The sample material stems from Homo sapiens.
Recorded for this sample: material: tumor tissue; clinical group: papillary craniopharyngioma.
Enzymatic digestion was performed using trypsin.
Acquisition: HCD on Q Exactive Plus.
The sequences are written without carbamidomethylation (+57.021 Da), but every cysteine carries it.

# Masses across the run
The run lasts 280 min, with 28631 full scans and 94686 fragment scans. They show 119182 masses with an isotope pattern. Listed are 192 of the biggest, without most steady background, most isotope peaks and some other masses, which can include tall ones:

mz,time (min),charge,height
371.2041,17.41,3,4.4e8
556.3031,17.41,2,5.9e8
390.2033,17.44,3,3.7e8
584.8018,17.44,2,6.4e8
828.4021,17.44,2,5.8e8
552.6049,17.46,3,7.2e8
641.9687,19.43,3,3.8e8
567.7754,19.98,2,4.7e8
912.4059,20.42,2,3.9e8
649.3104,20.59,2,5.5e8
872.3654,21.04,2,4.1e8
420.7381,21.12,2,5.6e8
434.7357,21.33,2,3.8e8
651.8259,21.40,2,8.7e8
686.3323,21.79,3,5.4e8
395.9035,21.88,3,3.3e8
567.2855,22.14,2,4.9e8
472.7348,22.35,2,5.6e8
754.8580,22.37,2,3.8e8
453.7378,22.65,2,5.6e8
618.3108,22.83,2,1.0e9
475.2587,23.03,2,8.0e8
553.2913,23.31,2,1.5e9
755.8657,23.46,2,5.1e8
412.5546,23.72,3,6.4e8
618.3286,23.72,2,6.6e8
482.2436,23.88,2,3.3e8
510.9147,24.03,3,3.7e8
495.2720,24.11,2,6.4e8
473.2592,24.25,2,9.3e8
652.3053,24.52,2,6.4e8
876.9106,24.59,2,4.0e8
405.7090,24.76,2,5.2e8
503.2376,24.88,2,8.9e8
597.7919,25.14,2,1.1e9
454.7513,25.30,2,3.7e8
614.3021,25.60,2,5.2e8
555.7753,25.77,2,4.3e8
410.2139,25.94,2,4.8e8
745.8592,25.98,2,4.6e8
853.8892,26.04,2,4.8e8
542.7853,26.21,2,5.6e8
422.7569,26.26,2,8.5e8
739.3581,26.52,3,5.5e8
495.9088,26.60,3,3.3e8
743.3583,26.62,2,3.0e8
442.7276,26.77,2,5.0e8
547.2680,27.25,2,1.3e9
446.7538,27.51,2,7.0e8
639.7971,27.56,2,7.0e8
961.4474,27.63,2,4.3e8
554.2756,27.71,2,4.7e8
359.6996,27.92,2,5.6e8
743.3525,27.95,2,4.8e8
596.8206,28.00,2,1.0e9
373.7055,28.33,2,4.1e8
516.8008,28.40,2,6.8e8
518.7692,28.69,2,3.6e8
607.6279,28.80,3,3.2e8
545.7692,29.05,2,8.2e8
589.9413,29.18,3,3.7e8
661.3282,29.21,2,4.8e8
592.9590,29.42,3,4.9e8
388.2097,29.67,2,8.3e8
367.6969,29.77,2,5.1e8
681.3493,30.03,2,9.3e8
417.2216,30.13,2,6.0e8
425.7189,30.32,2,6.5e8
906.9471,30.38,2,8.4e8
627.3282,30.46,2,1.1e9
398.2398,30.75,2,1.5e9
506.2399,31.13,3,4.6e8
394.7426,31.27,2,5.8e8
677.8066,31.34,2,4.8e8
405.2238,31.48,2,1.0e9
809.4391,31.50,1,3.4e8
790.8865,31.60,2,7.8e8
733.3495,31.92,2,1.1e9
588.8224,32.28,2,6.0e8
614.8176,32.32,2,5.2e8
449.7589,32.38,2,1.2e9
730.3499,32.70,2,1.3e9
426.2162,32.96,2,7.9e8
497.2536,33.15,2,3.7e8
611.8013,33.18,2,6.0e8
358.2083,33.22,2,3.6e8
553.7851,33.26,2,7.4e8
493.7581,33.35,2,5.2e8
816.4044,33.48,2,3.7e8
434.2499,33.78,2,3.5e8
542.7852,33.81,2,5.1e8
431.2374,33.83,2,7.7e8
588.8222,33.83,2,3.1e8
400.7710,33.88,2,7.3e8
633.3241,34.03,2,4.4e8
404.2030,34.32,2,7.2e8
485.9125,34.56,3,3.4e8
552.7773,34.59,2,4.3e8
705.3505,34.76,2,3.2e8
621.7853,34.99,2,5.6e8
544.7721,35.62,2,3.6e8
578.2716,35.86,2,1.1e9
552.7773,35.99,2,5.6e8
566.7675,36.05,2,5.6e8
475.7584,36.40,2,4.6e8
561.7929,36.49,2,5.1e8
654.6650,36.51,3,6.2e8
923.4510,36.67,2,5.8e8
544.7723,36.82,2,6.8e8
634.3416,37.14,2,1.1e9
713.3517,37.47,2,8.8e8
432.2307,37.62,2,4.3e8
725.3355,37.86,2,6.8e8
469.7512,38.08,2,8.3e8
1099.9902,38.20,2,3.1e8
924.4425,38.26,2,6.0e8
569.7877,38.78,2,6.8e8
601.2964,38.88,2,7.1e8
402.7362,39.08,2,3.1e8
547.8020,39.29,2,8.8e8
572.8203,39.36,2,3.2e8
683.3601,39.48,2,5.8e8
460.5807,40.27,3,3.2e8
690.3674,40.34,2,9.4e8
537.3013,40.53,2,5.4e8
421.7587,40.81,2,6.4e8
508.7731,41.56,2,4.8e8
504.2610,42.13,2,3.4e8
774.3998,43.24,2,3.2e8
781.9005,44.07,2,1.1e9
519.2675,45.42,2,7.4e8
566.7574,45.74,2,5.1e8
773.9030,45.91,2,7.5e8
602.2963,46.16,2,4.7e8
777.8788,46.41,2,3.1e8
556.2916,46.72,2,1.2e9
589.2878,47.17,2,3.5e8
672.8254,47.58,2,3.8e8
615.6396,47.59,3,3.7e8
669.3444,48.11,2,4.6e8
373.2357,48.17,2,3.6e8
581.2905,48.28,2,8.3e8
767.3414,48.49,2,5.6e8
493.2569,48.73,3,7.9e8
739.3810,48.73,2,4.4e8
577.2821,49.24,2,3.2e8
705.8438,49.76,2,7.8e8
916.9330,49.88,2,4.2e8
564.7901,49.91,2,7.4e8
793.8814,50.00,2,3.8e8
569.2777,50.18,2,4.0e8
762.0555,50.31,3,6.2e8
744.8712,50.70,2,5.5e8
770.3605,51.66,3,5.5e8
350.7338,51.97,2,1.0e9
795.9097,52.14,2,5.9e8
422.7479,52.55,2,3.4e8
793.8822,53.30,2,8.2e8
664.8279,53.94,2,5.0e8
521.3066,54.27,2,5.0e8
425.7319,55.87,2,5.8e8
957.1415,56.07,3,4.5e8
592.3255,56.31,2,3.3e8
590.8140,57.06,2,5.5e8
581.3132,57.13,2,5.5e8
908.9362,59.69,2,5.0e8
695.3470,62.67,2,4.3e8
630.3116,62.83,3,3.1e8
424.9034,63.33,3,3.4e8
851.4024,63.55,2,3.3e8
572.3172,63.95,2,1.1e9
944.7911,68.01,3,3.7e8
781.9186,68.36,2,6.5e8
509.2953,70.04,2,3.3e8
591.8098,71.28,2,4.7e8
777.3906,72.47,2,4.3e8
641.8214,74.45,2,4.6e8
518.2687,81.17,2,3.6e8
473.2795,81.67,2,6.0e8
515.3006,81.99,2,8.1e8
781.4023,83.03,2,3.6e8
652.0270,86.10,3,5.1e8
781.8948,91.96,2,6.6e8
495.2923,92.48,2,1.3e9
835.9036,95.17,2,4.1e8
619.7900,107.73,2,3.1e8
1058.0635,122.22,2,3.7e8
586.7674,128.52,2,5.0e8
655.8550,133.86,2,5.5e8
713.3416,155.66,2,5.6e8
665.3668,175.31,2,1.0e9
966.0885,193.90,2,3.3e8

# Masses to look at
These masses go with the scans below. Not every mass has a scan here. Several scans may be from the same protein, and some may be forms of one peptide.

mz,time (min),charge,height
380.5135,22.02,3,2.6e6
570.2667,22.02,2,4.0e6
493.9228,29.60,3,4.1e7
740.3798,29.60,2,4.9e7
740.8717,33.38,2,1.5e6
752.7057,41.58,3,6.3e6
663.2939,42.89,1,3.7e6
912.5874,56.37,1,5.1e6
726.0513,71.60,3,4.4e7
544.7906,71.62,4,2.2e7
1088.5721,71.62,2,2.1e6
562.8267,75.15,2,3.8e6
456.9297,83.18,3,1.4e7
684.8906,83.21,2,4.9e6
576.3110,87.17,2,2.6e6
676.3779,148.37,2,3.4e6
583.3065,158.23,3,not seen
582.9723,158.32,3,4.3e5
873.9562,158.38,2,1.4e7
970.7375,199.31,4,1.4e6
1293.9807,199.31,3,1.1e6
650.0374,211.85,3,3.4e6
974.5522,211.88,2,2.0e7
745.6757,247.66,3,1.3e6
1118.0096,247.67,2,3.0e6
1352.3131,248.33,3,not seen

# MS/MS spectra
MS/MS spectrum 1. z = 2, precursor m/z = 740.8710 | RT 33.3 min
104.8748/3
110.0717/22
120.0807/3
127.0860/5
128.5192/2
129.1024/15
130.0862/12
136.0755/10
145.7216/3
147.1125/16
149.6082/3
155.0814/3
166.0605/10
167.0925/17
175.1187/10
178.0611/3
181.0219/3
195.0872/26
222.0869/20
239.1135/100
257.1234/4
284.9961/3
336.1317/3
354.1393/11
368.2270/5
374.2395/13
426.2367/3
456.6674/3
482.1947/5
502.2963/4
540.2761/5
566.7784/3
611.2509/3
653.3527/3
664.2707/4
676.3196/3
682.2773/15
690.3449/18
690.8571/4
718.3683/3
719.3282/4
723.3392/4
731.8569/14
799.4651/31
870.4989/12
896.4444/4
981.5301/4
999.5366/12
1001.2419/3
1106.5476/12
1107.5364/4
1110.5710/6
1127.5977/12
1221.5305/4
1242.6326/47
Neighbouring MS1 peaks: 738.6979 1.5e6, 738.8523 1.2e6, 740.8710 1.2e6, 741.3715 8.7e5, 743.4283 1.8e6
Candidate: THN(deam)QEAPSLQNIK
Chance of being right: 99%
Other possibilities: n/a
Protein: Calcium-activated chloride channel regulator 4 (CLCA4, Q14CN2)
Annotation: 239.1135 [b(2)], 1242.6326 [y(11)], 799.4651 [y(7)], 110.0717 [imm H], 690.3449 [y(12)^2], 147.1125 [y(1)], 129.1024 [y(1)-18], 682.2773 [b(6)], 731.8569 [p-18^2], 374.2395 [y(3)], 1127.5977 [y(10)], 870.4989 [y(8)], 999.5366 [y(9)], 130.0862 [y(1)-17], 354.1393 [b(3)], 1110.5710 [y(10)-17], 540.2761 [int(PSLQN)], 482.1947 [b(4)], 664.2707 [b(6)-18], 981.5301 [y(9)-18], 1221.5305 [b(11)], 502.2963 [y(4)], 336.1317 [b(3)-18], 611.2509 [b(5)]

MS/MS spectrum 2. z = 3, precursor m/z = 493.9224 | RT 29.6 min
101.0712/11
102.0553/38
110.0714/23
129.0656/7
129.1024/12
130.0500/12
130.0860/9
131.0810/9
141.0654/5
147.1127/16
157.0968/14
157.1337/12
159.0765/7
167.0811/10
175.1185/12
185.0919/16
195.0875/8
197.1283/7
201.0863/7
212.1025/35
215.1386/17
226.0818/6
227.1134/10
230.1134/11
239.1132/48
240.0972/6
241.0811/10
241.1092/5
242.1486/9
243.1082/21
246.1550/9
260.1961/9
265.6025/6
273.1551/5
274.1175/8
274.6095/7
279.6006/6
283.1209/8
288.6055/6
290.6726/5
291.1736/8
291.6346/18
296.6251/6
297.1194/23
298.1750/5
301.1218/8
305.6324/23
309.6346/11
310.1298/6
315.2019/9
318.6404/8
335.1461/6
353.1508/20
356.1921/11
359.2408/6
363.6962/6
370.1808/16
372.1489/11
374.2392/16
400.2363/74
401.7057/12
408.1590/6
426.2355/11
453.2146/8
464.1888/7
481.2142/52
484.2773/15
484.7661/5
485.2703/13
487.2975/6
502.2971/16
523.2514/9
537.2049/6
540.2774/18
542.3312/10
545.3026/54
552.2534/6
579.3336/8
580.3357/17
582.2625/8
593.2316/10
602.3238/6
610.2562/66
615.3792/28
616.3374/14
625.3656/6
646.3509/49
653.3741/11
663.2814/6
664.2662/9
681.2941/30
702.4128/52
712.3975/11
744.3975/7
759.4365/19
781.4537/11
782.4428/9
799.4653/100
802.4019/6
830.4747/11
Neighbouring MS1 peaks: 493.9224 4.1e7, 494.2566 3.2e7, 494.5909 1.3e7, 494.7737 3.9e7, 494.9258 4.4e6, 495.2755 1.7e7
Against scan 1, the neutral mass is about 0.98 Da lighter. The peaks in common include that scan's b(2), y(1), y(3), y(4) and y(7). Shifted by that mass: that scan's b(4) to 481.2142, b(5) to 610.2562, b(6) to 681.2941.
Candidate: THNQEAPSLQNIK
Chance of being right: 99%
Other possibilities: n/a
Protein: Calcium-activated chloride channel regulator 4 (CLCA4, Q14CN2)
Annotation: 799.4653 [y(7)], 400.2363 [y(7)^2], 610.2562 [b(5)], 481.2142 [b(4)], 702.4128 [y(6)], 239.1132 [b(2)], 102.0553 [imm E], 681.2941 [b(6)], 615.3792 [y(5)], 110.0714 [imm H], 297.1194 [b(5)-17^2], 305.6324 [b(5)^2], 243.1082 [int(NQ)], 540.2774 [int(PSLQN)], 185.0919 [int(PS)], 502.2971 [y(4)], 147.1127 [y(1)], 374.2392 [y(3)], 157.0968 [int(PS-28)], 485.2703 [y(4)-17], 129.1024 [y(1)-18], 356.1921 [int(LQN)], 372.1489 [int(NQE)], 781.4537 [y(7)-18], 101.0712 [imm Q], 426.2355 [int(PSLQ)], 593.2316 [b(5)-17], 167.0811 [int(PS-18)], 664.2662 [b(6)-17], 130.0860 [y(1)-17], 782.4428 [y(7)-17], 260.1961 [y(2)], 242.1486 [int(LQ)], 582.2625 [a(5)], 201.0863 [int(EA)], 464.1888 [b(4)-17], 663.2814 [b(6)-18], 296.6251 [b(5)-18^2], 335.1461 [b(3)-18], 298.1750 [int(PSL)], 241.1092 [b(4)^2]

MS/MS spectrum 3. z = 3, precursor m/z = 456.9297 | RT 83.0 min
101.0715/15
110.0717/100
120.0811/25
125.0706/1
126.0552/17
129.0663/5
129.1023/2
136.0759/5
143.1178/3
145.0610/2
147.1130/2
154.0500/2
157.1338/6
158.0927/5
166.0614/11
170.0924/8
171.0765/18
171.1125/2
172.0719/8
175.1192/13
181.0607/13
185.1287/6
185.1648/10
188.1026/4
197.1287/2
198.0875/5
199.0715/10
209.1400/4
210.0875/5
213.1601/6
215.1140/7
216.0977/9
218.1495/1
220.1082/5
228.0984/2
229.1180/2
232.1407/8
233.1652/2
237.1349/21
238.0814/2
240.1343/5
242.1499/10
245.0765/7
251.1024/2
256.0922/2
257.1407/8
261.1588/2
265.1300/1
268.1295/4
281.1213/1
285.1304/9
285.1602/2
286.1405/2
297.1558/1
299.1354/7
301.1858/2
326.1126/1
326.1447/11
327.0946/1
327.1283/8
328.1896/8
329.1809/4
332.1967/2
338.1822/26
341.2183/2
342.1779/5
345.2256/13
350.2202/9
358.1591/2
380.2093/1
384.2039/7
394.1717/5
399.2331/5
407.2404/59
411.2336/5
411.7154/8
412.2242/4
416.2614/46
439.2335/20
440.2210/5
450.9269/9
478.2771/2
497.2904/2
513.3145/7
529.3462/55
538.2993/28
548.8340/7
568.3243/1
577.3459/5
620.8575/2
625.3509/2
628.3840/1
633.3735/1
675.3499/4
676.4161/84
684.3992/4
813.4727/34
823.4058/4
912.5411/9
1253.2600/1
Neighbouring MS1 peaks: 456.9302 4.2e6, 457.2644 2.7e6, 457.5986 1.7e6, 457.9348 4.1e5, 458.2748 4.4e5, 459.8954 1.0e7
Candidate: QSGAIVHFIALGR
Chance of being right: 99%
Other possibilities: n/a
Protein: Calcium-activated chloride channel regulator 4 (CLCA4, Q14CN2)
Annotation: 110.0717 [imm H], 676.4161 [y(6)], 407.2404 [y(7)^2], 529.3462 [y(5)], 416.2614 [y(4)], 813.4727 [y(7)], 538.2993 [b(6)-18], 338.1822 [b(7)-18^2], 120.0811 [imm F], 237.1349 [int(VH)], 439.2335 [b(5)-18], 101.0715 [a(1)], 175.1192 [y(1)], 345.2256 [y(3)], 326.1447 [b(4)-18], 185.1648 [int(IV-28)], 199.0715 [b(2)-17], 242.1499 [int(GAI)], 216.0977 [b(2)], 450.9269 [p-18^3], 912.5411 [y(8)], 350.2202 [int(IVH)], 232.1407 [y(2)], 327.1283 [b(4)-17], 411.7154 [b(8)-18^2], 384.2039 [int(VHF)], 513.3145 [y(9)^2], 215.1140 [y(2)-17], 548.8340 [y(10)^2], 213.1601 [int(IV)], 157.1338 [int(AI-28)], 185.1287 [int(AI)], 198.0875 [b(2)-18], 158.0927 [y(1)-17], 577.3459 [y(11)^2], 129.0663 [int(GA)], 399.2331 [y(4)-17], 329.1809 [int(SGAI)], 188.1026 [a(2)], 823.4058 [b(8)-17], 209.1400 [int(VH-28)], 143.1178 [int(LG-28)], 332.1967 [int(FIA)], 233.1652 [int(FI-28)], 145.0610 [int(SG)], 497.2904 [int(IVHF)], 620.8575 [y(12)^2], 256.0922 [b(3)-17], 171.1125 [int(LG)], 341.2183 [int(GAIV)], 261.1588 [int(FI)]

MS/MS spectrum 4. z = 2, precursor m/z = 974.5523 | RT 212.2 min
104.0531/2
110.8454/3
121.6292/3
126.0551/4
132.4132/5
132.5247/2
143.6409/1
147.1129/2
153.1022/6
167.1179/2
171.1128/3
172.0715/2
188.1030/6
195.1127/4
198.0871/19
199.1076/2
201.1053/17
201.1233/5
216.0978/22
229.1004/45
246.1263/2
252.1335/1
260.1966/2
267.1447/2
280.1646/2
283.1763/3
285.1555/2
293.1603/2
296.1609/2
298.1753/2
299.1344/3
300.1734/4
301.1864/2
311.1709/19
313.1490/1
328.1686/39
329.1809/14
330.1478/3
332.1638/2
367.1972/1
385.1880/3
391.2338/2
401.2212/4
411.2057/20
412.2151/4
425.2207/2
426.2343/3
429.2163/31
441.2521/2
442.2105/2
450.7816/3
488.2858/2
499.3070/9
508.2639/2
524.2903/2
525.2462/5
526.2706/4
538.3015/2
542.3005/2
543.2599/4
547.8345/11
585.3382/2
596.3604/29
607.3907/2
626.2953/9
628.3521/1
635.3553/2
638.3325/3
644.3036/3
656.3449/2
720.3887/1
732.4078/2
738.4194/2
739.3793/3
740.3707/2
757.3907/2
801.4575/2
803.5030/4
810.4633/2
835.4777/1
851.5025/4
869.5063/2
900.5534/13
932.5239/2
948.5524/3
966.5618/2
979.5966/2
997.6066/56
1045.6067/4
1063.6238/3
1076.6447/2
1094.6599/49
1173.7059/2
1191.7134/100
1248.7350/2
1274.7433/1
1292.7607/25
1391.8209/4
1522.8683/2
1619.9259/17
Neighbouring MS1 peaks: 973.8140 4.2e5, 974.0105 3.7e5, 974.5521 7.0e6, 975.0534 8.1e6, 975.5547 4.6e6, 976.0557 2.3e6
Candidate: NTIPMVTPPPPPVFSLLK
Chance of being right: 99%
Other possibilities: n/a
Protein: Calcium-activated chloride channel regulator 4 (CLCA4, Q14CN2)
Annotation: 1191.7134 [y(11)], 997.6066 [y(9)], 1094.6599 [y(10)], 229.1004 [int(PM)], 328.1686 [int(PMV)], 429.2163 [int(PMVT)], 596.3604 [y(11)^2], 1292.7607 [y(12)], 216.0978 [b(2)], 311.1709 [b(3)-18], 198.0871 [b(2)-18], 201.1053 [int(PM-28)], 1619.9259 [y(15)], 329.1809 [b(3)], 900.5534 [y(8)], 547.8345 [y(10)^2], 499.3070 [y(9)^2], 188.1030 [a(2)], 201.1233 [int(VT)], 195.1127 [int(PP)], 1391.8209 [y(13)], 526.2706 [int(PMVTP)], 803.5030 [y(7)], 638.3325 [b(6)-18], 739.3793 [b(7)-18], 426.2343 [b(4)], 171.1128 [int(TP-28)], 979.5966 [y(9)-18], 147.1129 [y(1)], 104.0531 [imm M], 301.1864 [a(3)], 391.2338 [int(PPPV)], 199.1076 [int(TP)], 538.3015 [int(PPPVF)], 296.1609 [int(TPP)], 441.2521 [int(IPMV)], 1522.8683 [y(14)], 280.1646 [int(VTP-18)], 332.1638 [int(MVT)], 585.3382 [int(PPPPPV)], 757.3907 [b(7)], 298.1753 [int(VTP)], 656.3449 [b(6)], 635.3553 [int(PPPPVF)], 740.3707 [b(7)-17], 801.4575 [y(15)-18^2], 810.4633 [y(15)^2], 1076.6447 [y(10)-18], 1173.7059 [y(11)-18], 260.1966 [y(2)], 488.2858 [int(PPPPV)], 167.1179 [int(PP-28)], 628.3521 [a(6)], 1274.7433 [y(12)-18]

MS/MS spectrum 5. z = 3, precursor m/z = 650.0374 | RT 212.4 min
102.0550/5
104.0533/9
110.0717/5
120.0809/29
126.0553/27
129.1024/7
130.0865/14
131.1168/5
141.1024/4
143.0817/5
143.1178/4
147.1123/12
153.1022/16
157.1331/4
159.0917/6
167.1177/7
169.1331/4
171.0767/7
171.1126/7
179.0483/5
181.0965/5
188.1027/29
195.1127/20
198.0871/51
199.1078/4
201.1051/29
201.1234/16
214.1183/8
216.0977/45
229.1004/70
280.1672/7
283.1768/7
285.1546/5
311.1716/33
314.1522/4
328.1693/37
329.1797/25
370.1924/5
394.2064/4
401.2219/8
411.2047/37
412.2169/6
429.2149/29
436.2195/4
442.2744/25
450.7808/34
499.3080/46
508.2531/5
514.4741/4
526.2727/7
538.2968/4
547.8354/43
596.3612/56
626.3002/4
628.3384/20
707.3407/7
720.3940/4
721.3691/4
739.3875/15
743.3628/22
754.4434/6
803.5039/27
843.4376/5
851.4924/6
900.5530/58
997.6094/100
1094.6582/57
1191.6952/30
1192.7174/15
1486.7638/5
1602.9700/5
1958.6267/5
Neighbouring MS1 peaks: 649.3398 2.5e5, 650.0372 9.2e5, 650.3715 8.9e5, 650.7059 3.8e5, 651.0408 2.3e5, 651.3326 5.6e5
Same neutral mass as scan 4, at another charge and at about the same time. The peaks in common include that scan's y(1), y(7), y(8), y(9), y(9)^2, y(10), y(10)^2 and y(11)^2.
Candidate: NTIPMVTPPPPPVFSLLK
Chance of being right: 90%
Other possibilities: n/a
Protein: Calcium-activated chloride channel regulator 4 (CLCA4, Q14CN2)
Annotation: 997.6094 [y(9)], 229.1004 [int(PM)], 900.5530 [y(8)], 1094.6582 [y(10)], 596.3612 [y(11)^2], 198.0871 [b(2)-18], 499.3080 [y(9)^2], 216.0977 [b(2)], 547.8354 [y(10)^2], 328.1693 [int(PMV)], 450.7808 [y(8)^2], 311.1716 [b(3)-18], 201.1051 [int(PM-28)], 429.2149 [int(PMVT)], 188.1027 [a(2)], 120.0809 [imm F], 803.5039 [y(7)], 442.2744 [y(8)-17^2], 329.1797 [b(3)], 195.1127 [int(PP)], 201.1234 [int(VT)], 739.3875 [b(7)-18], 130.0865 [y(1)-17], 147.1123 [y(1)], 104.0533 [imm M], 171.1126 [int(TP-28)], 167.1177 [int(PP-28)], 129.1024 [y(1)-18], 526.2727 [int(PMVTP)], 181.0965 [int(TP-18)], 199.1078 [int(TP)]

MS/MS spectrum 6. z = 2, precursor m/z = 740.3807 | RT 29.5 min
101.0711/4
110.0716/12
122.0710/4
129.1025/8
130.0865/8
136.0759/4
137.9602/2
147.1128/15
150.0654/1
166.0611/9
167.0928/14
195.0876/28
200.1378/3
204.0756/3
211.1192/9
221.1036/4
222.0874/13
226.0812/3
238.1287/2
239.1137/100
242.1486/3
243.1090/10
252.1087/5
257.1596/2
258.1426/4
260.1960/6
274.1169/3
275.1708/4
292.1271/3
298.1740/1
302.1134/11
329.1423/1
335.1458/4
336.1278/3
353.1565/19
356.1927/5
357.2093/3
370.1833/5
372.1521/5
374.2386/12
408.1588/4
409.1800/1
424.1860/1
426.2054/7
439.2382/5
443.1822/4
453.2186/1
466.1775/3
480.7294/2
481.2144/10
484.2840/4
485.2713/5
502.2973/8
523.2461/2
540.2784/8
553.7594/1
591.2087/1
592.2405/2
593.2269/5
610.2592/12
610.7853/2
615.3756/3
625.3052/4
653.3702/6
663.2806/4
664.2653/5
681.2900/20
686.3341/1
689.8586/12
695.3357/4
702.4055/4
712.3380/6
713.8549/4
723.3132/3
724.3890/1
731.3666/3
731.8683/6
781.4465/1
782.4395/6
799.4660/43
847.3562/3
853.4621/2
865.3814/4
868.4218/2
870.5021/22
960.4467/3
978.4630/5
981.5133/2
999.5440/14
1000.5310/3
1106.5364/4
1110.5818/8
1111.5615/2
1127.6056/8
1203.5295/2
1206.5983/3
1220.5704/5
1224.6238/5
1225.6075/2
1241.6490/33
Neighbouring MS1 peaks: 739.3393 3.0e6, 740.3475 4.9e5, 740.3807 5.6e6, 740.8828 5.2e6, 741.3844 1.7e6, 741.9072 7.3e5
Same neutral mass as scan 2, in a different charge state and at about the same time. Recurring here: that scan's b(6), y(1), y(2), y(3), y(4), y(5), y(6) and y(7).
Candidate: THNQEAPSLQNIK
Chance of being right: 99%
Other possibilities: n/a
Protein: Calcium-activated chloride channel regulator 4 (CLCA4, Q14CN2)
Annotation: 239.1137 [b(2)], 799.4660 [y(7)], 1241.6490 [y(11)], 870.5021 [y(8)], 681.2900 [b(6)], 353.1565 [b(3)], 147.1128 [y(1)], 999.5440 [y(9)], 110.0716 [imm H], 610.2592 [b(5)], 689.8586 [y(12)^2], 374.2386 [y(3)], 481.2144 [b(4)], 243.1090 [int(NQ)], 211.1192 [a(2)], 130.0865 [y(1)-17], 540.2784 [int(PSLQN)], 502.2973 [y(4)], 1127.6056 [y(10)], 1110.5818 [y(10)-17], 129.1025 [y(1)-18], 731.8683 [p-17^2], 260.1960 [y(2)], 782.4395 [y(7)-17], 1224.6238 [y(11)-17], 664.2653 [b(6)-17], 1220.5704 [b(11)], 978.4630 [b(9)], 485.2713 [y(4)-17], 372.1521 [int(NQE)], 356.1927 [int(LQN)], 252.1087 [int(HN)], 593.2269 [b(5)-17], 221.1036 [b(2)-18], 335.1458 [b(3)-18], 663.2806 [b(6)-18], 484.2840 [y(4)-18], 702.4055 [y(6)], 865.3814 [b(8)], 101.0711 [imm Q], 615.3756 [y(5)], 731.3666 [p-18^2], 357.2093 [y(3)-17], 336.1278 [b(3)-17], 242.1486 [int(LQ)], 960.4467 [b(9)-18], 592.2405 [b(5)-18], 610.7853 [b(11)^2], 1203.5295 [b(11)-17], 480.7294 [b(9)-18^2], 424.1860 [b(8)-18^2], 329.1423 [int(QEA)], 453.2186 [a(4)], 553.7594 [b(10)^2], 298.1740 [int(PSL)], 781.4465 [y(7)-18]

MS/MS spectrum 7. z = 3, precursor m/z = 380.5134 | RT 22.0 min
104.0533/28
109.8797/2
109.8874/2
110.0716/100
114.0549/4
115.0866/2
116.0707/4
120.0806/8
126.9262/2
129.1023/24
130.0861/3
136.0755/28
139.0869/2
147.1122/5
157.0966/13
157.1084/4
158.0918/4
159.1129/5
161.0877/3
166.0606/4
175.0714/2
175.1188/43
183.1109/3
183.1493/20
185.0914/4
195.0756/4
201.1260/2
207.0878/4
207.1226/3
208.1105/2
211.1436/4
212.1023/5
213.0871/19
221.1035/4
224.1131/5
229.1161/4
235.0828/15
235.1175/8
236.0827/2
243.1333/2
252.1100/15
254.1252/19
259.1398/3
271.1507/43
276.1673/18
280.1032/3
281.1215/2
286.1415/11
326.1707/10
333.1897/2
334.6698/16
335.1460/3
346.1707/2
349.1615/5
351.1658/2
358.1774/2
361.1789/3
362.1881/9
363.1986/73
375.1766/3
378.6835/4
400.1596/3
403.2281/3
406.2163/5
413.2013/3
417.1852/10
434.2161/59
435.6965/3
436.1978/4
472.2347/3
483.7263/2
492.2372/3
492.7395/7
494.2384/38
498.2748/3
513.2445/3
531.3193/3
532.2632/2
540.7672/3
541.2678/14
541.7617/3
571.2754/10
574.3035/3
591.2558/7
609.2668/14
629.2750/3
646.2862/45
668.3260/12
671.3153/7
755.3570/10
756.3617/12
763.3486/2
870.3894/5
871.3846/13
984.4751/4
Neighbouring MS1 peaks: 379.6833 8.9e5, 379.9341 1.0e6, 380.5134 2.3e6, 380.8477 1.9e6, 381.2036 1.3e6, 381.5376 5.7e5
Candidate: NRYPDMSTR
Chance of being right: 99%
Other possibilities: n/a
Protein: Pituitary homeobox 2 (PITX2, Q99697) (or a close relative)
Annotation: 363.1986 [y(3)], 434.2161 [b(3)], 175.1188 [y(1)], 271.1507 [b(2)], 494.2384 [y(4)], 104.0533 [imm M], 136.0755 [imm Y], 213.0871 [int(PD)], 254.1252 [b(2)-17], 276.1673 [y(2)], 609.2668 [y(5)], 417.1852 [b(3)-17], 591.2558 [y(5)-18], 406.2163 [a(3)], 158.0918 [y(1)-17], 185.0914 [int(PD-28)], 157.1084 [y(1)-18], 259.1398 [y(2)-17], 513.2445 [y(8)^2], 346.1707 [y(3)-17]

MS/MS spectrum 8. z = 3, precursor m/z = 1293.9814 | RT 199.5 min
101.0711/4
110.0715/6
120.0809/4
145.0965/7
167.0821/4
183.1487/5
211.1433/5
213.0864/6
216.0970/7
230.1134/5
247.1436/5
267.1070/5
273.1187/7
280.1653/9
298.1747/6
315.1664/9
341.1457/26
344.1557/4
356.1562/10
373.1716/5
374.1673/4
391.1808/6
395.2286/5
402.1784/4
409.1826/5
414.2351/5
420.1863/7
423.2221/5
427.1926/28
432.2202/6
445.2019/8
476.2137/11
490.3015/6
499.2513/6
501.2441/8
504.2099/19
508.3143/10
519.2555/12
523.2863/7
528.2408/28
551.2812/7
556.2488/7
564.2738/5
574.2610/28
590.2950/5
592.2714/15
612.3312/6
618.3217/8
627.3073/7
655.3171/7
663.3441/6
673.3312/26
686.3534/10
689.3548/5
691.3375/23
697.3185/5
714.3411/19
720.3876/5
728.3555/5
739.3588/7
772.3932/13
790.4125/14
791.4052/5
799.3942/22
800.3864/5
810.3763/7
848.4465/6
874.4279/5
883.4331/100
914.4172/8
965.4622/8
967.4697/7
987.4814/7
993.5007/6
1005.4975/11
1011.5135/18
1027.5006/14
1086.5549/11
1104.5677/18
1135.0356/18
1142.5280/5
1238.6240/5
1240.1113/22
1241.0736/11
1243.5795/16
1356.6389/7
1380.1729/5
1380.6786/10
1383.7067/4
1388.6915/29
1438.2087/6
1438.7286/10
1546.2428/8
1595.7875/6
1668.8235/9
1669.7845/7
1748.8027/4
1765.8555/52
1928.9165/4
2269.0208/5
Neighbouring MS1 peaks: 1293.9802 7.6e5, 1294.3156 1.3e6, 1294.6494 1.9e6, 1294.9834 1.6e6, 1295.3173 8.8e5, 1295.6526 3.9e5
Candidate: TASGGAFVVSQVPSLPLPDQYPPSQITDLDATVHEDK
Chance of being right: 99%
Other possibilities: n/a
Protein: Calcium-activated chloride channel regulator 4 (CLCA4, Q14CN2)
Annotation: 883.4331 [y(16)^2], 1765.8555 [y(16)], 1388.6915 [y(25)^2], 528.2408 [y(4)], 574.2610 [b(7)-18], 427.1926 [b(6)-18], 341.1457 [int(PDQ)], 673.3312 [b(8)-18], 691.3375 [b(8)], 1240.1113 [y(22)^2], 799.3942 [y(7)], 714.3411 [int(PLPDQY)], 504.2099 [int(PDQY)], 1104.5677 [b(12)], 1135.0356 [y(20)^2], 1243.5795 [y(11)], 592.2714 [b(7)], 1027.5006 [y(9)], 790.4125 [b(9)], 772.3932 [b(9)-18], 1005.4975 [b(11)], 1086.5549 [b(12)-18], 1380.6786 [y(25)-17^2 iso1], 356.1562 [b(5)-18], 508.3143 [int(PSLPL)], 1668.8235 [y(15)], 315.1664 [int(VSQ)], 280.1653 [int(PSL-18)], 445.2019 [b(6)], 914.4172 [y(8)], 145.0965 [a(2)], 987.4814 [b(11)-18], 551.2812 [int(PLPDQ)], 216.0970 [int(SQ)], 523.2863 [int(PPSQI)], 273.1187 [int(ASGG)], 627.3073 [y(5)], 663.3441 [a(8)], 110.0715 [imm H], 213.0864 [int(PD)], 391.1808 [y(3)], 1438.2087 [y(26)^2], 298.1747 [int(PSL)], 395.2286 [int(PSLP)], 728.3555 [y(6)], 1380.1729 [y(25)-17^2], 423.2221 [int(PLPD)], 564.2738 [a(7)], 414.2351 [int(VVSQ)], 211.1433 [int(LP)], 373.1716 [y(3)-18], 247.1436 [int(FV)], 874.4279 [y(16)-18^2], 267.1070 [int(HE)], 1142.5280 [y(10)], 183.1487 [int(LP-28)], 1383.7067 [b(15)-18], 374.1673 [b(5)], 101.0711 [imm Q], 120.0809 [imm F], 1928.9165 [y(17)]

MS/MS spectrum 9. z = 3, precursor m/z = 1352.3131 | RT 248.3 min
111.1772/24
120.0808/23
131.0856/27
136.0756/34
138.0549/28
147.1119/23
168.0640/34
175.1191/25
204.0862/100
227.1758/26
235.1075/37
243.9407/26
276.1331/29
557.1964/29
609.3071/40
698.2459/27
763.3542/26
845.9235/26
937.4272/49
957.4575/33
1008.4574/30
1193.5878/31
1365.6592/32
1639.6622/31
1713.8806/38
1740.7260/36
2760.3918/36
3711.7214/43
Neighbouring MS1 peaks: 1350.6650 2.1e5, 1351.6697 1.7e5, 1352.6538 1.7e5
Candidate: YAFQVIGELHSQLDGSEVLLLTDGEDNTASSCIDEVK as its M+2 isotope
Chance of being right: 55%
Other possibilities: n/a
Protein: Calcium-activated chloride channel regulator 4 (CLCA4, Q14CN2), if the peptide is right
Annotation: 937.4272 [y(8)], 609.3071 [b(5)], 235.1075 [b(2)], 1740.7260 [y(16)], 136.0756 [imm Y], 1639.6622 [y(15)], 1008.4574 [y(9)], 763.3542 [y(6)], 120.0808 [imm F], 147.1119 [y(1)]

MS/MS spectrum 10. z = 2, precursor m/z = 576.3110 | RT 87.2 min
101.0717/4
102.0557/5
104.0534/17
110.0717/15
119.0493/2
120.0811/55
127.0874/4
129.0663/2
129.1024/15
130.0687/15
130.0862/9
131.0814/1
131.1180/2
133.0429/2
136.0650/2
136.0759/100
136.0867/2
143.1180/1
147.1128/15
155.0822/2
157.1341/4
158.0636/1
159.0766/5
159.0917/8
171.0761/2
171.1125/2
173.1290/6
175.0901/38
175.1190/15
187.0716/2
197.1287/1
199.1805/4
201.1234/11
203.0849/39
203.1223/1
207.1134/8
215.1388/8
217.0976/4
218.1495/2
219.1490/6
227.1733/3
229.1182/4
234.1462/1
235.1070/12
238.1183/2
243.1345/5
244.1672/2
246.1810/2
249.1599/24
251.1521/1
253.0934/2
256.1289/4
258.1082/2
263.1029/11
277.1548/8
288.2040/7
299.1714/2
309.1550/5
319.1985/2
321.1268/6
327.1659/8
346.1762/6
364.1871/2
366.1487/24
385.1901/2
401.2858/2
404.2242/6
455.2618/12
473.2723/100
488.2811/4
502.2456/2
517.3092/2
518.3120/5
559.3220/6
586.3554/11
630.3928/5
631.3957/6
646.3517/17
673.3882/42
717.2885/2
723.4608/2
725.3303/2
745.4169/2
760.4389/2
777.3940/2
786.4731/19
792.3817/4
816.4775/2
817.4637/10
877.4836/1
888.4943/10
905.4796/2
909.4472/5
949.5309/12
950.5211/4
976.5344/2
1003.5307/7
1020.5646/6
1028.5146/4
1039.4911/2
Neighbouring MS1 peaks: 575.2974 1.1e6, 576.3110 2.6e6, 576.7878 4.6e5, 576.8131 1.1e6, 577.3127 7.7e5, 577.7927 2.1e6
Candidate: MAYLSIPGTAK
Chance of being right: 99%
Other possibilities: n/a
Protein: Calcium-activated chloride channel regulator 4 (CLCA4, Q14CN2)
Annotation: 473.2723 [y(5)], 136.0759 [imm Y], 673.3882 [y(7)], 203.0849 [b(2)], 175.0901 [a(2)], 249.1599 [int(YL-28)], 366.1487 [b(3)], 786.4731 [y(8)], 104.0534 [imm M], 129.1024 [y(1)-18], 147.1128 [y(1)], 949.5309 [y(9)], 455.2618 [y(5)-18], 235.1070 [int(AY)], 586.3554 [y(6)], 201.1234 [y(2)-17], 130.0862 [y(1)-17], 277.1548 [int(YL)], 327.1659 [int(PGTA)], 207.1134 [int(AY-28)], 1020.5646 [y(10)], 346.1762 [int(YLS-18)], 159.0766 [int(GT)], 256.1289 [int(PGT)], 127.0874 [int(PG-28)], 218.1495 [y(2)], 364.1871 [int(YLS)], 155.0822 [int(PG)], 319.1985 [y(3)], 238.1183 [int(PGT-18)], 131.0814 [int(GT-28)]

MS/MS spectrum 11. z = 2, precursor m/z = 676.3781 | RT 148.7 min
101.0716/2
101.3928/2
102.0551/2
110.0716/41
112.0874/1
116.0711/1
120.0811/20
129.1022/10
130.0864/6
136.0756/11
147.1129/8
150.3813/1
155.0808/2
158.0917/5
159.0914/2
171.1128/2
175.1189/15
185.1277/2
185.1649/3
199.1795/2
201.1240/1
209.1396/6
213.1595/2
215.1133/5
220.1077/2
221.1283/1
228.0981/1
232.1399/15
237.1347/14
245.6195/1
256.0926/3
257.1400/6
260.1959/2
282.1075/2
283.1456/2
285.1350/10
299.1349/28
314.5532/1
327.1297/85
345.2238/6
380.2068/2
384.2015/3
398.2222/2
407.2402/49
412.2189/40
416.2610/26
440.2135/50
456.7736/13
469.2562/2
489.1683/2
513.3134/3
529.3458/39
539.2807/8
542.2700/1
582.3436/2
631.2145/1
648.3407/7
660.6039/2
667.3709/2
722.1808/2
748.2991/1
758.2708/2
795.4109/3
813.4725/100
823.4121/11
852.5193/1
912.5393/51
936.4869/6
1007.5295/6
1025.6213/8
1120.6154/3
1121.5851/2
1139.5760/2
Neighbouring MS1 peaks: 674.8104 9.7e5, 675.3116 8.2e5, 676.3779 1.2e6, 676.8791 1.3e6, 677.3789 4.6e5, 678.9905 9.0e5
Against scan 3, the neutral mass is about 17.03 Da lighter. The peaks in common include that scan's y(2), y(3), y(4), y(5), y(7), y(7)^2, y(8) and y(9)^2.
Candidate: (pyro)-QSGAIVHFIALGR
Chance of being right: 99%
Other possibilities: n/a
Protein: Calcium-activated chloride channel regulator 4 (CLCA4, Q14CN2)
Annotation: 813.4725 [y(7)], 327.1297 [b(4)], 912.5393 [y(8)], 440.2135 [b(5)], 407.2402 [y(7)^2], 110.0716 [imm H], 412.2189 [a(5)], 529.3458 [y(5)], 299.1349 [a(4)], 416.2610 [y(4)], 120.0811 [imm F], 175.1189 [y(1)], 232.1399 [y(2)], 237.1347 [int(VH)], 456.7736 [y(8)^2], 823.4121 [b(8)], 285.1350 [int(HF)], 1025.6213 [y(9)], 539.2807 [b(6)], 936.4869 [b(9)], 1007.5295 [b(10)], 257.1400 [int(HF-28)], 345.2238 [y(3)], 209.1396 [int(VH-28)], 158.0917 [y(1)-17], 215.1133 [y(2)-17], 795.4109 [a(8)], 384.2015 [int(VHF)], 185.1649 [int(IV-28)], 513.3134 [y(9)^2], 256.0926 [b(3)], 1120.6154 [b(11)], 185.1277 [int(AI)], 469.2562 [int(HFIA)], 667.3709 [p-18^2], 171.1128 [int(LG)], 101.0716 [imm Q], 213.1595 [int(IV)], 228.0981 [a(3)], 112.0874 [imm R-17]

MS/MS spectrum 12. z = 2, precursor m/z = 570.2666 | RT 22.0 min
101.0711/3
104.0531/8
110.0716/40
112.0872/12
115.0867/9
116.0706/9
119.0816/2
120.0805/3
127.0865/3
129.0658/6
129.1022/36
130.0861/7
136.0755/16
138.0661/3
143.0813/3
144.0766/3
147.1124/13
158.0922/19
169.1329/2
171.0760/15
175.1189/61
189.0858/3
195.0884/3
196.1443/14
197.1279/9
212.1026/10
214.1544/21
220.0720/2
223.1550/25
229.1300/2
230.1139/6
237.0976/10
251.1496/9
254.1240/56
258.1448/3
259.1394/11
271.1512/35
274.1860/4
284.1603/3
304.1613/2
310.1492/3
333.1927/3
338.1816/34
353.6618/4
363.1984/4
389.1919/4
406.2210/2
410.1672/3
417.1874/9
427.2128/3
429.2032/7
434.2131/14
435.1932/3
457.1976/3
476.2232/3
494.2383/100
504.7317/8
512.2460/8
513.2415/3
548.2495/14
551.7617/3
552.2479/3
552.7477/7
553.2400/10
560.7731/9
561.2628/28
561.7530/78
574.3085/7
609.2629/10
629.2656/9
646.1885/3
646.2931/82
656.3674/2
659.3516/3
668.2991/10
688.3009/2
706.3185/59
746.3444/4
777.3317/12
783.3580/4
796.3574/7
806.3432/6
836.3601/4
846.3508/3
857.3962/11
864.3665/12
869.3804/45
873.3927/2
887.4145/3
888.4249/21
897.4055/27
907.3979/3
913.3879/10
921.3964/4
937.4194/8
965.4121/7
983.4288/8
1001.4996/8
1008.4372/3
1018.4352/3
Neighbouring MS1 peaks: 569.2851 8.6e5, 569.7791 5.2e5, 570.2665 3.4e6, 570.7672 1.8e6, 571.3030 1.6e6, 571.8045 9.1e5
Same neutral mass as scan 7, in a different charge state and at about the same time. Shared peaks include scan 7's b(2), b(3), y(1), y(3), y(4), y(5) and y(8)^2.
Candidate: NRYPDMSTR
Chance of being right: 99%
Other possibilities: n/a
Protein: Pituitary homeobox 2 (PITX2, Q99697) (or a close relative)
Annotation: 494.2383 [y(4)], 646.2931 [b(5)], 561.7530 [p-17^2], 175.1189 [y(1)], 706.3185 [y(6)], 254.1240 [b(2)-17], 869.3804 [y(7)], 271.1512 [b(2)], 561.2628 [p-18^2], 158.0922 [y(1)-17], 136.0755 [imm Y], 171.0760 [int(ST-18)], 434.2131 [b(3)], 112.0872 [imm R-17], 864.3665 [b(7)], 777.3317 [b(6)], 259.1394 [y(2)-17], 609.2629 [y(5)], 417.1874 [b(3)-17], 629.2656 [b(5)-17], 937.4194 [a(8)], 504.7317 [y(8)-17^2], 104.0531 [imm M], 965.4121 [b(8)], 363.1984 [y(3)], 353.6618 [y(6)^2], 846.3508 [b(7)-18], 189.0858 [int(ST)], 513.2415 [y(8)^2], 435.1932 [y(7)^2], 476.2232 [y(4)-18], 406.2210 [a(3)], 688.3009 [y(6)-18]

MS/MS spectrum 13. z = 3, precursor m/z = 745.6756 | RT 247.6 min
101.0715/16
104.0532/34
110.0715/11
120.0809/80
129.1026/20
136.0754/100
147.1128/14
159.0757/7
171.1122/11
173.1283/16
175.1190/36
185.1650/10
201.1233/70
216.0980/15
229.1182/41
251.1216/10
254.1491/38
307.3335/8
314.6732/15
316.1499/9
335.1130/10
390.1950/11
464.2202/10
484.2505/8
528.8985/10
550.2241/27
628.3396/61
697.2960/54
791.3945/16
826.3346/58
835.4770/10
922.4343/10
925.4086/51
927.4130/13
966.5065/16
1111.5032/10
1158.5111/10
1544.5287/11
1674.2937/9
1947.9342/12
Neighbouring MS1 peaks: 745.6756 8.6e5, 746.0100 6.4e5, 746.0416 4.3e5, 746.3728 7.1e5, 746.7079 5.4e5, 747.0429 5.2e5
Candidate: ASIMFMQSIDSVVEFCNEK
Chance of being right: 90%
Other possibilities: n/a
Protein: Calcium-activated chloride channel regulator 4 (CLCA4, Q14CN2)
Annotation: 120.0809 [imm F], 826.3346 [y(6)], 697.2960 [y(5)], 925.4086 [y(7)], 254.1491 [b(3)-18], 104.0532 [imm M], 550.2241 [y(4)], 129.1026 [y(1)-18], 101.0715 [imm Q], 147.1128 [y(1)], 390.1950 [y(3)], 1111.5032 [y(9)], 316.1499 [int(SID)], 159.0757 [b(2)]

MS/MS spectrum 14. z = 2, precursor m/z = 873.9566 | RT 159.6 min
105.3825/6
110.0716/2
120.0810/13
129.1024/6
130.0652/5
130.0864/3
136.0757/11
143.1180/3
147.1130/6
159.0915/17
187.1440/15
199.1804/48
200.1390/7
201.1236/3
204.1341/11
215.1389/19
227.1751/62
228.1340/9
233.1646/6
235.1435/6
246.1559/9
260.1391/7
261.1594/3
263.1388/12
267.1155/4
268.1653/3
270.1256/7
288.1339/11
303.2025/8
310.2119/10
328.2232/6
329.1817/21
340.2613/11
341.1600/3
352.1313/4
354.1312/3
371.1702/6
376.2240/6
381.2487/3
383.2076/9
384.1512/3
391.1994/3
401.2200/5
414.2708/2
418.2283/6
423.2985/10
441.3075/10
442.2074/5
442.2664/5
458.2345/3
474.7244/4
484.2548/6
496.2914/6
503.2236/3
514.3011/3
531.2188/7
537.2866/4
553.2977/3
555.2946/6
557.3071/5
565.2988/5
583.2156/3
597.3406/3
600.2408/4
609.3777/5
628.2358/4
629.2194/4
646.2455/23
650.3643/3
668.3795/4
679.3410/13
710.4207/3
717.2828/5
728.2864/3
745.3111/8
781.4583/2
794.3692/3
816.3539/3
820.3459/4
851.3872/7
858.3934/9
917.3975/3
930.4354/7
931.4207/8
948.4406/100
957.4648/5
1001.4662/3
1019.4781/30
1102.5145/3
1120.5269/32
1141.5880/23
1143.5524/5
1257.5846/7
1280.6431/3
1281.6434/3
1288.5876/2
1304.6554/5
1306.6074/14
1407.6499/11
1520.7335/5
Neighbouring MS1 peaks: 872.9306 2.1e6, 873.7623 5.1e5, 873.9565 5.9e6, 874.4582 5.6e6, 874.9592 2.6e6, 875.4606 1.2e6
Candidate: IILTWTAPGDNFDVGK
Chance of being right: 99%
Other possibilities: n/a
Protein: Calcium-activated chloride channel regulator 4 (CLCA4, Q14CN2)
Annotation: 948.4406 [y(9)], 227.1751 [b(2)], 199.1804 [a(2)], 1120.5269 [y(11)], 1019.4781 [y(10)], 646.2455 [int(PGDNFD)], 215.1389 [int(LT)], 159.0915 [imm W], 187.1440 [int(LT-28)], 1306.6074 [y(12)], 679.3410 [y(6)], 120.0810 [imm F], 288.1339 [int(TW)], 340.2613 [b(3)], 204.1341 [y(2)], 1407.6499 [y(13)], 423.2985 [b(4)-18], 441.3075 [b(4)], 310.2119 [int(ILT-18)], 383.2076 [int(LTW-18)], 931.4207 [y(9)-17], 303.2025 [y(3)], 851.3872 [y(8)], 260.1391 [int(TW-28)], 531.2188 [int(PGDNF)], 930.4354 [y(9)-18], 270.1256 [int(TW-18)], 418.2283 [y(4)], 129.1024 [y(1)-18], 147.1130 [y(1)], 328.2232 [int(ILT)], 401.2200 [int(LTW)], 609.3777 [b(5)-18], 565.2988 [y(5)], 1520.7335 [y(14)], 474.7244 [y(9)^2], 1001.4662 [y(10)-18], 130.0864 [y(1)-17], 384.1512 [int(PGDN)], 514.3011 [int(ILTW)], 710.4207 [b(6)-18], 1102.5145 [y(11)-18], 794.3692 [y(7)], 781.4583 [b(7)-18], 1288.5876 [y(12)-18]

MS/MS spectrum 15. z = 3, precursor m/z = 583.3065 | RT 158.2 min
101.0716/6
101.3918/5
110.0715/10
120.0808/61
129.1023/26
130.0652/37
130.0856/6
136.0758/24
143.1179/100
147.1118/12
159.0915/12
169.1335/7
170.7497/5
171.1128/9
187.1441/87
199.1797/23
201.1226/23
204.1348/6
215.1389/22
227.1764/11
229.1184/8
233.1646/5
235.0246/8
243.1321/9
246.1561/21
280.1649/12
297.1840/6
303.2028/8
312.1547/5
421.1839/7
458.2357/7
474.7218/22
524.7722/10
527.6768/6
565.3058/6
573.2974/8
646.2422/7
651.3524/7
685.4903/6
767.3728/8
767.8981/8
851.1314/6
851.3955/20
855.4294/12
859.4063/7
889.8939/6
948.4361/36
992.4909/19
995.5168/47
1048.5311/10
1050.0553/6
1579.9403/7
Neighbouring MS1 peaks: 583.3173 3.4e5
Candidate: IILTWTAPGDNFDVGK as its M+1 isotope
Chance of being right: 90%
Other possibilities: n/a
Protein: Calcium-activated chloride channel regulator 4 (CLCA4, Q14CN2)
Annotation: 120.0808 [imm F], 948.4361 [y(9)], 129.1023 [y(1)-18], 199.1797 [a(2)], 474.7218 [y(9)^2], 851.3955 [y(8)], 147.1118 [y(1)], 159.0915 [imm W], 227.1764 [b(2)], 303.2028 [y(3)], 130.0856 [y(1)-17], 565.3058 [y(5)], 204.1348 [y(2)]

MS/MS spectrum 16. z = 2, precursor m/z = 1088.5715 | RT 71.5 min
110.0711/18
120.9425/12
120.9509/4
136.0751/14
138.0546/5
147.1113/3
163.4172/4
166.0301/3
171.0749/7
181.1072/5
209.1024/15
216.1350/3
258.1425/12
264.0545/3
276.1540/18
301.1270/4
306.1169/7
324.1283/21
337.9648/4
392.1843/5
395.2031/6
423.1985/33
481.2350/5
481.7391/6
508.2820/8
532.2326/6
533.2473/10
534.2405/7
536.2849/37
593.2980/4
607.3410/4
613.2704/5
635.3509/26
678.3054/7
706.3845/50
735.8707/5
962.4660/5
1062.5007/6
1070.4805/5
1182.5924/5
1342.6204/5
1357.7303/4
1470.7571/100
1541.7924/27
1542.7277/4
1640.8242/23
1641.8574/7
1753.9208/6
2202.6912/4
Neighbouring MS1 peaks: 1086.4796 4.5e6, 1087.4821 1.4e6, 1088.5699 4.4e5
Candidate: HADVIVAPPTLPGRDEPYTK
Chance of being right: 90%
Other possibilities: n/a
Protein: Calcium-activated chloride channel regulator 4 (CLCA4, Q14CN2)
Annotation: 1470.7571 [y(13)], 706.3845 [b(7)], 536.2849 [b(5)], 423.1985 [b(4)], 1541.7924 [y(14)], 635.3509 [b(6)], 324.1283 [b(3)], 110.0711 [imm H], 209.1024 [b(2)], 136.0751 [imm Y], 508.2820 [y(4)], 306.1169 [b(3)-18], 395.2031 [a(4)], 1062.5007 [y(9)], 1753.9208 [y(16)], 735.8707 [y(13)^2], 181.1072 [a(2)], 147.1113 [y(1)]

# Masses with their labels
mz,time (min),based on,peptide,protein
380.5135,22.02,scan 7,NRYPDMSTR,PITX2 (or a close relative)
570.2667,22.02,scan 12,NRYPDMSTR,PITX2 (or a close relative)
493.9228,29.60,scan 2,THNQEAPSLQNIK,CLCA4
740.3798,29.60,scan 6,THNQEAPSLQNIK,CLCA4
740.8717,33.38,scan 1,THN(deam)QEAPSLQNIK,CLCA4
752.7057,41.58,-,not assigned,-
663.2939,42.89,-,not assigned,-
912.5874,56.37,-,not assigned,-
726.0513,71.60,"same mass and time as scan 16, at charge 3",HADVIVAPPTLPGRDEPYTK,CLCA4
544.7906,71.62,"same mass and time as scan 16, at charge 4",HADVIVAPPTLPGRDEPYTK,CLCA4
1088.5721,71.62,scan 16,HADVIVAPPTLPGRDEPYTK,CLCA4
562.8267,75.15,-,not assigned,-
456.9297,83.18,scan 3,QSGAIVHFIALGR,CLCA4
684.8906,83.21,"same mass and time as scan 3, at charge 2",QSGAIVHFIALGR,CLCA4
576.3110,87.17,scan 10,MAYLSIPGTAK,CLCA4
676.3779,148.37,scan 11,(pyro)-QSGAIVHFIALGR,CLCA4
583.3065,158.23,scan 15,IILTWTAPGDNFDVGK as its M+1 isotope,CLCA4
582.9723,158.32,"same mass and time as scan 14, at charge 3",IILTWTAPGDNFDVGK,CLCA4
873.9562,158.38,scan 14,IILTWTAPGDNFDVGK,CLCA4
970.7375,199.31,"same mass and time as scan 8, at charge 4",TASGGAFVVSQVPSLPLPDQYPPSQITDLDATVHEDK,CLCA4
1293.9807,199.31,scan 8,TASGGAFVVSQVPSLPLPDQYPPSQITDLDATVHEDK,CLCA4
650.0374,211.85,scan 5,NTIPMVTPPPPPVFSLLK,CLCA4
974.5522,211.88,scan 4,NTIPMVTPPPPPVFSLLK,CLCA4
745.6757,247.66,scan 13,ASIMFMQSIDSVVEFCNEK,CLCA4
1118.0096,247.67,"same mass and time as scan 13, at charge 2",ASIMFMQSIDSVVEFCNEK,CLCA4
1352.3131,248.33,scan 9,YAFQVIGELHSQLDGSEVLLLTDGEDNTASSCIDEVK as its M+2 isotope (uncertain),"CLCA4, if the peptide is right"

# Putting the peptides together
- Scans 1, 2, 3, 4, 5, 6, 8, 10, 11, 13, 14, 15 and 16: 8 peptides of Calcium-activated chloride channel regulator 4 (CLCA4, Q14CN2). These scans cover residues 100-119, 235-266, 284-301, 428-440, 551-561 and 733-785 of its 919 residues. Scan 9 may belong here too.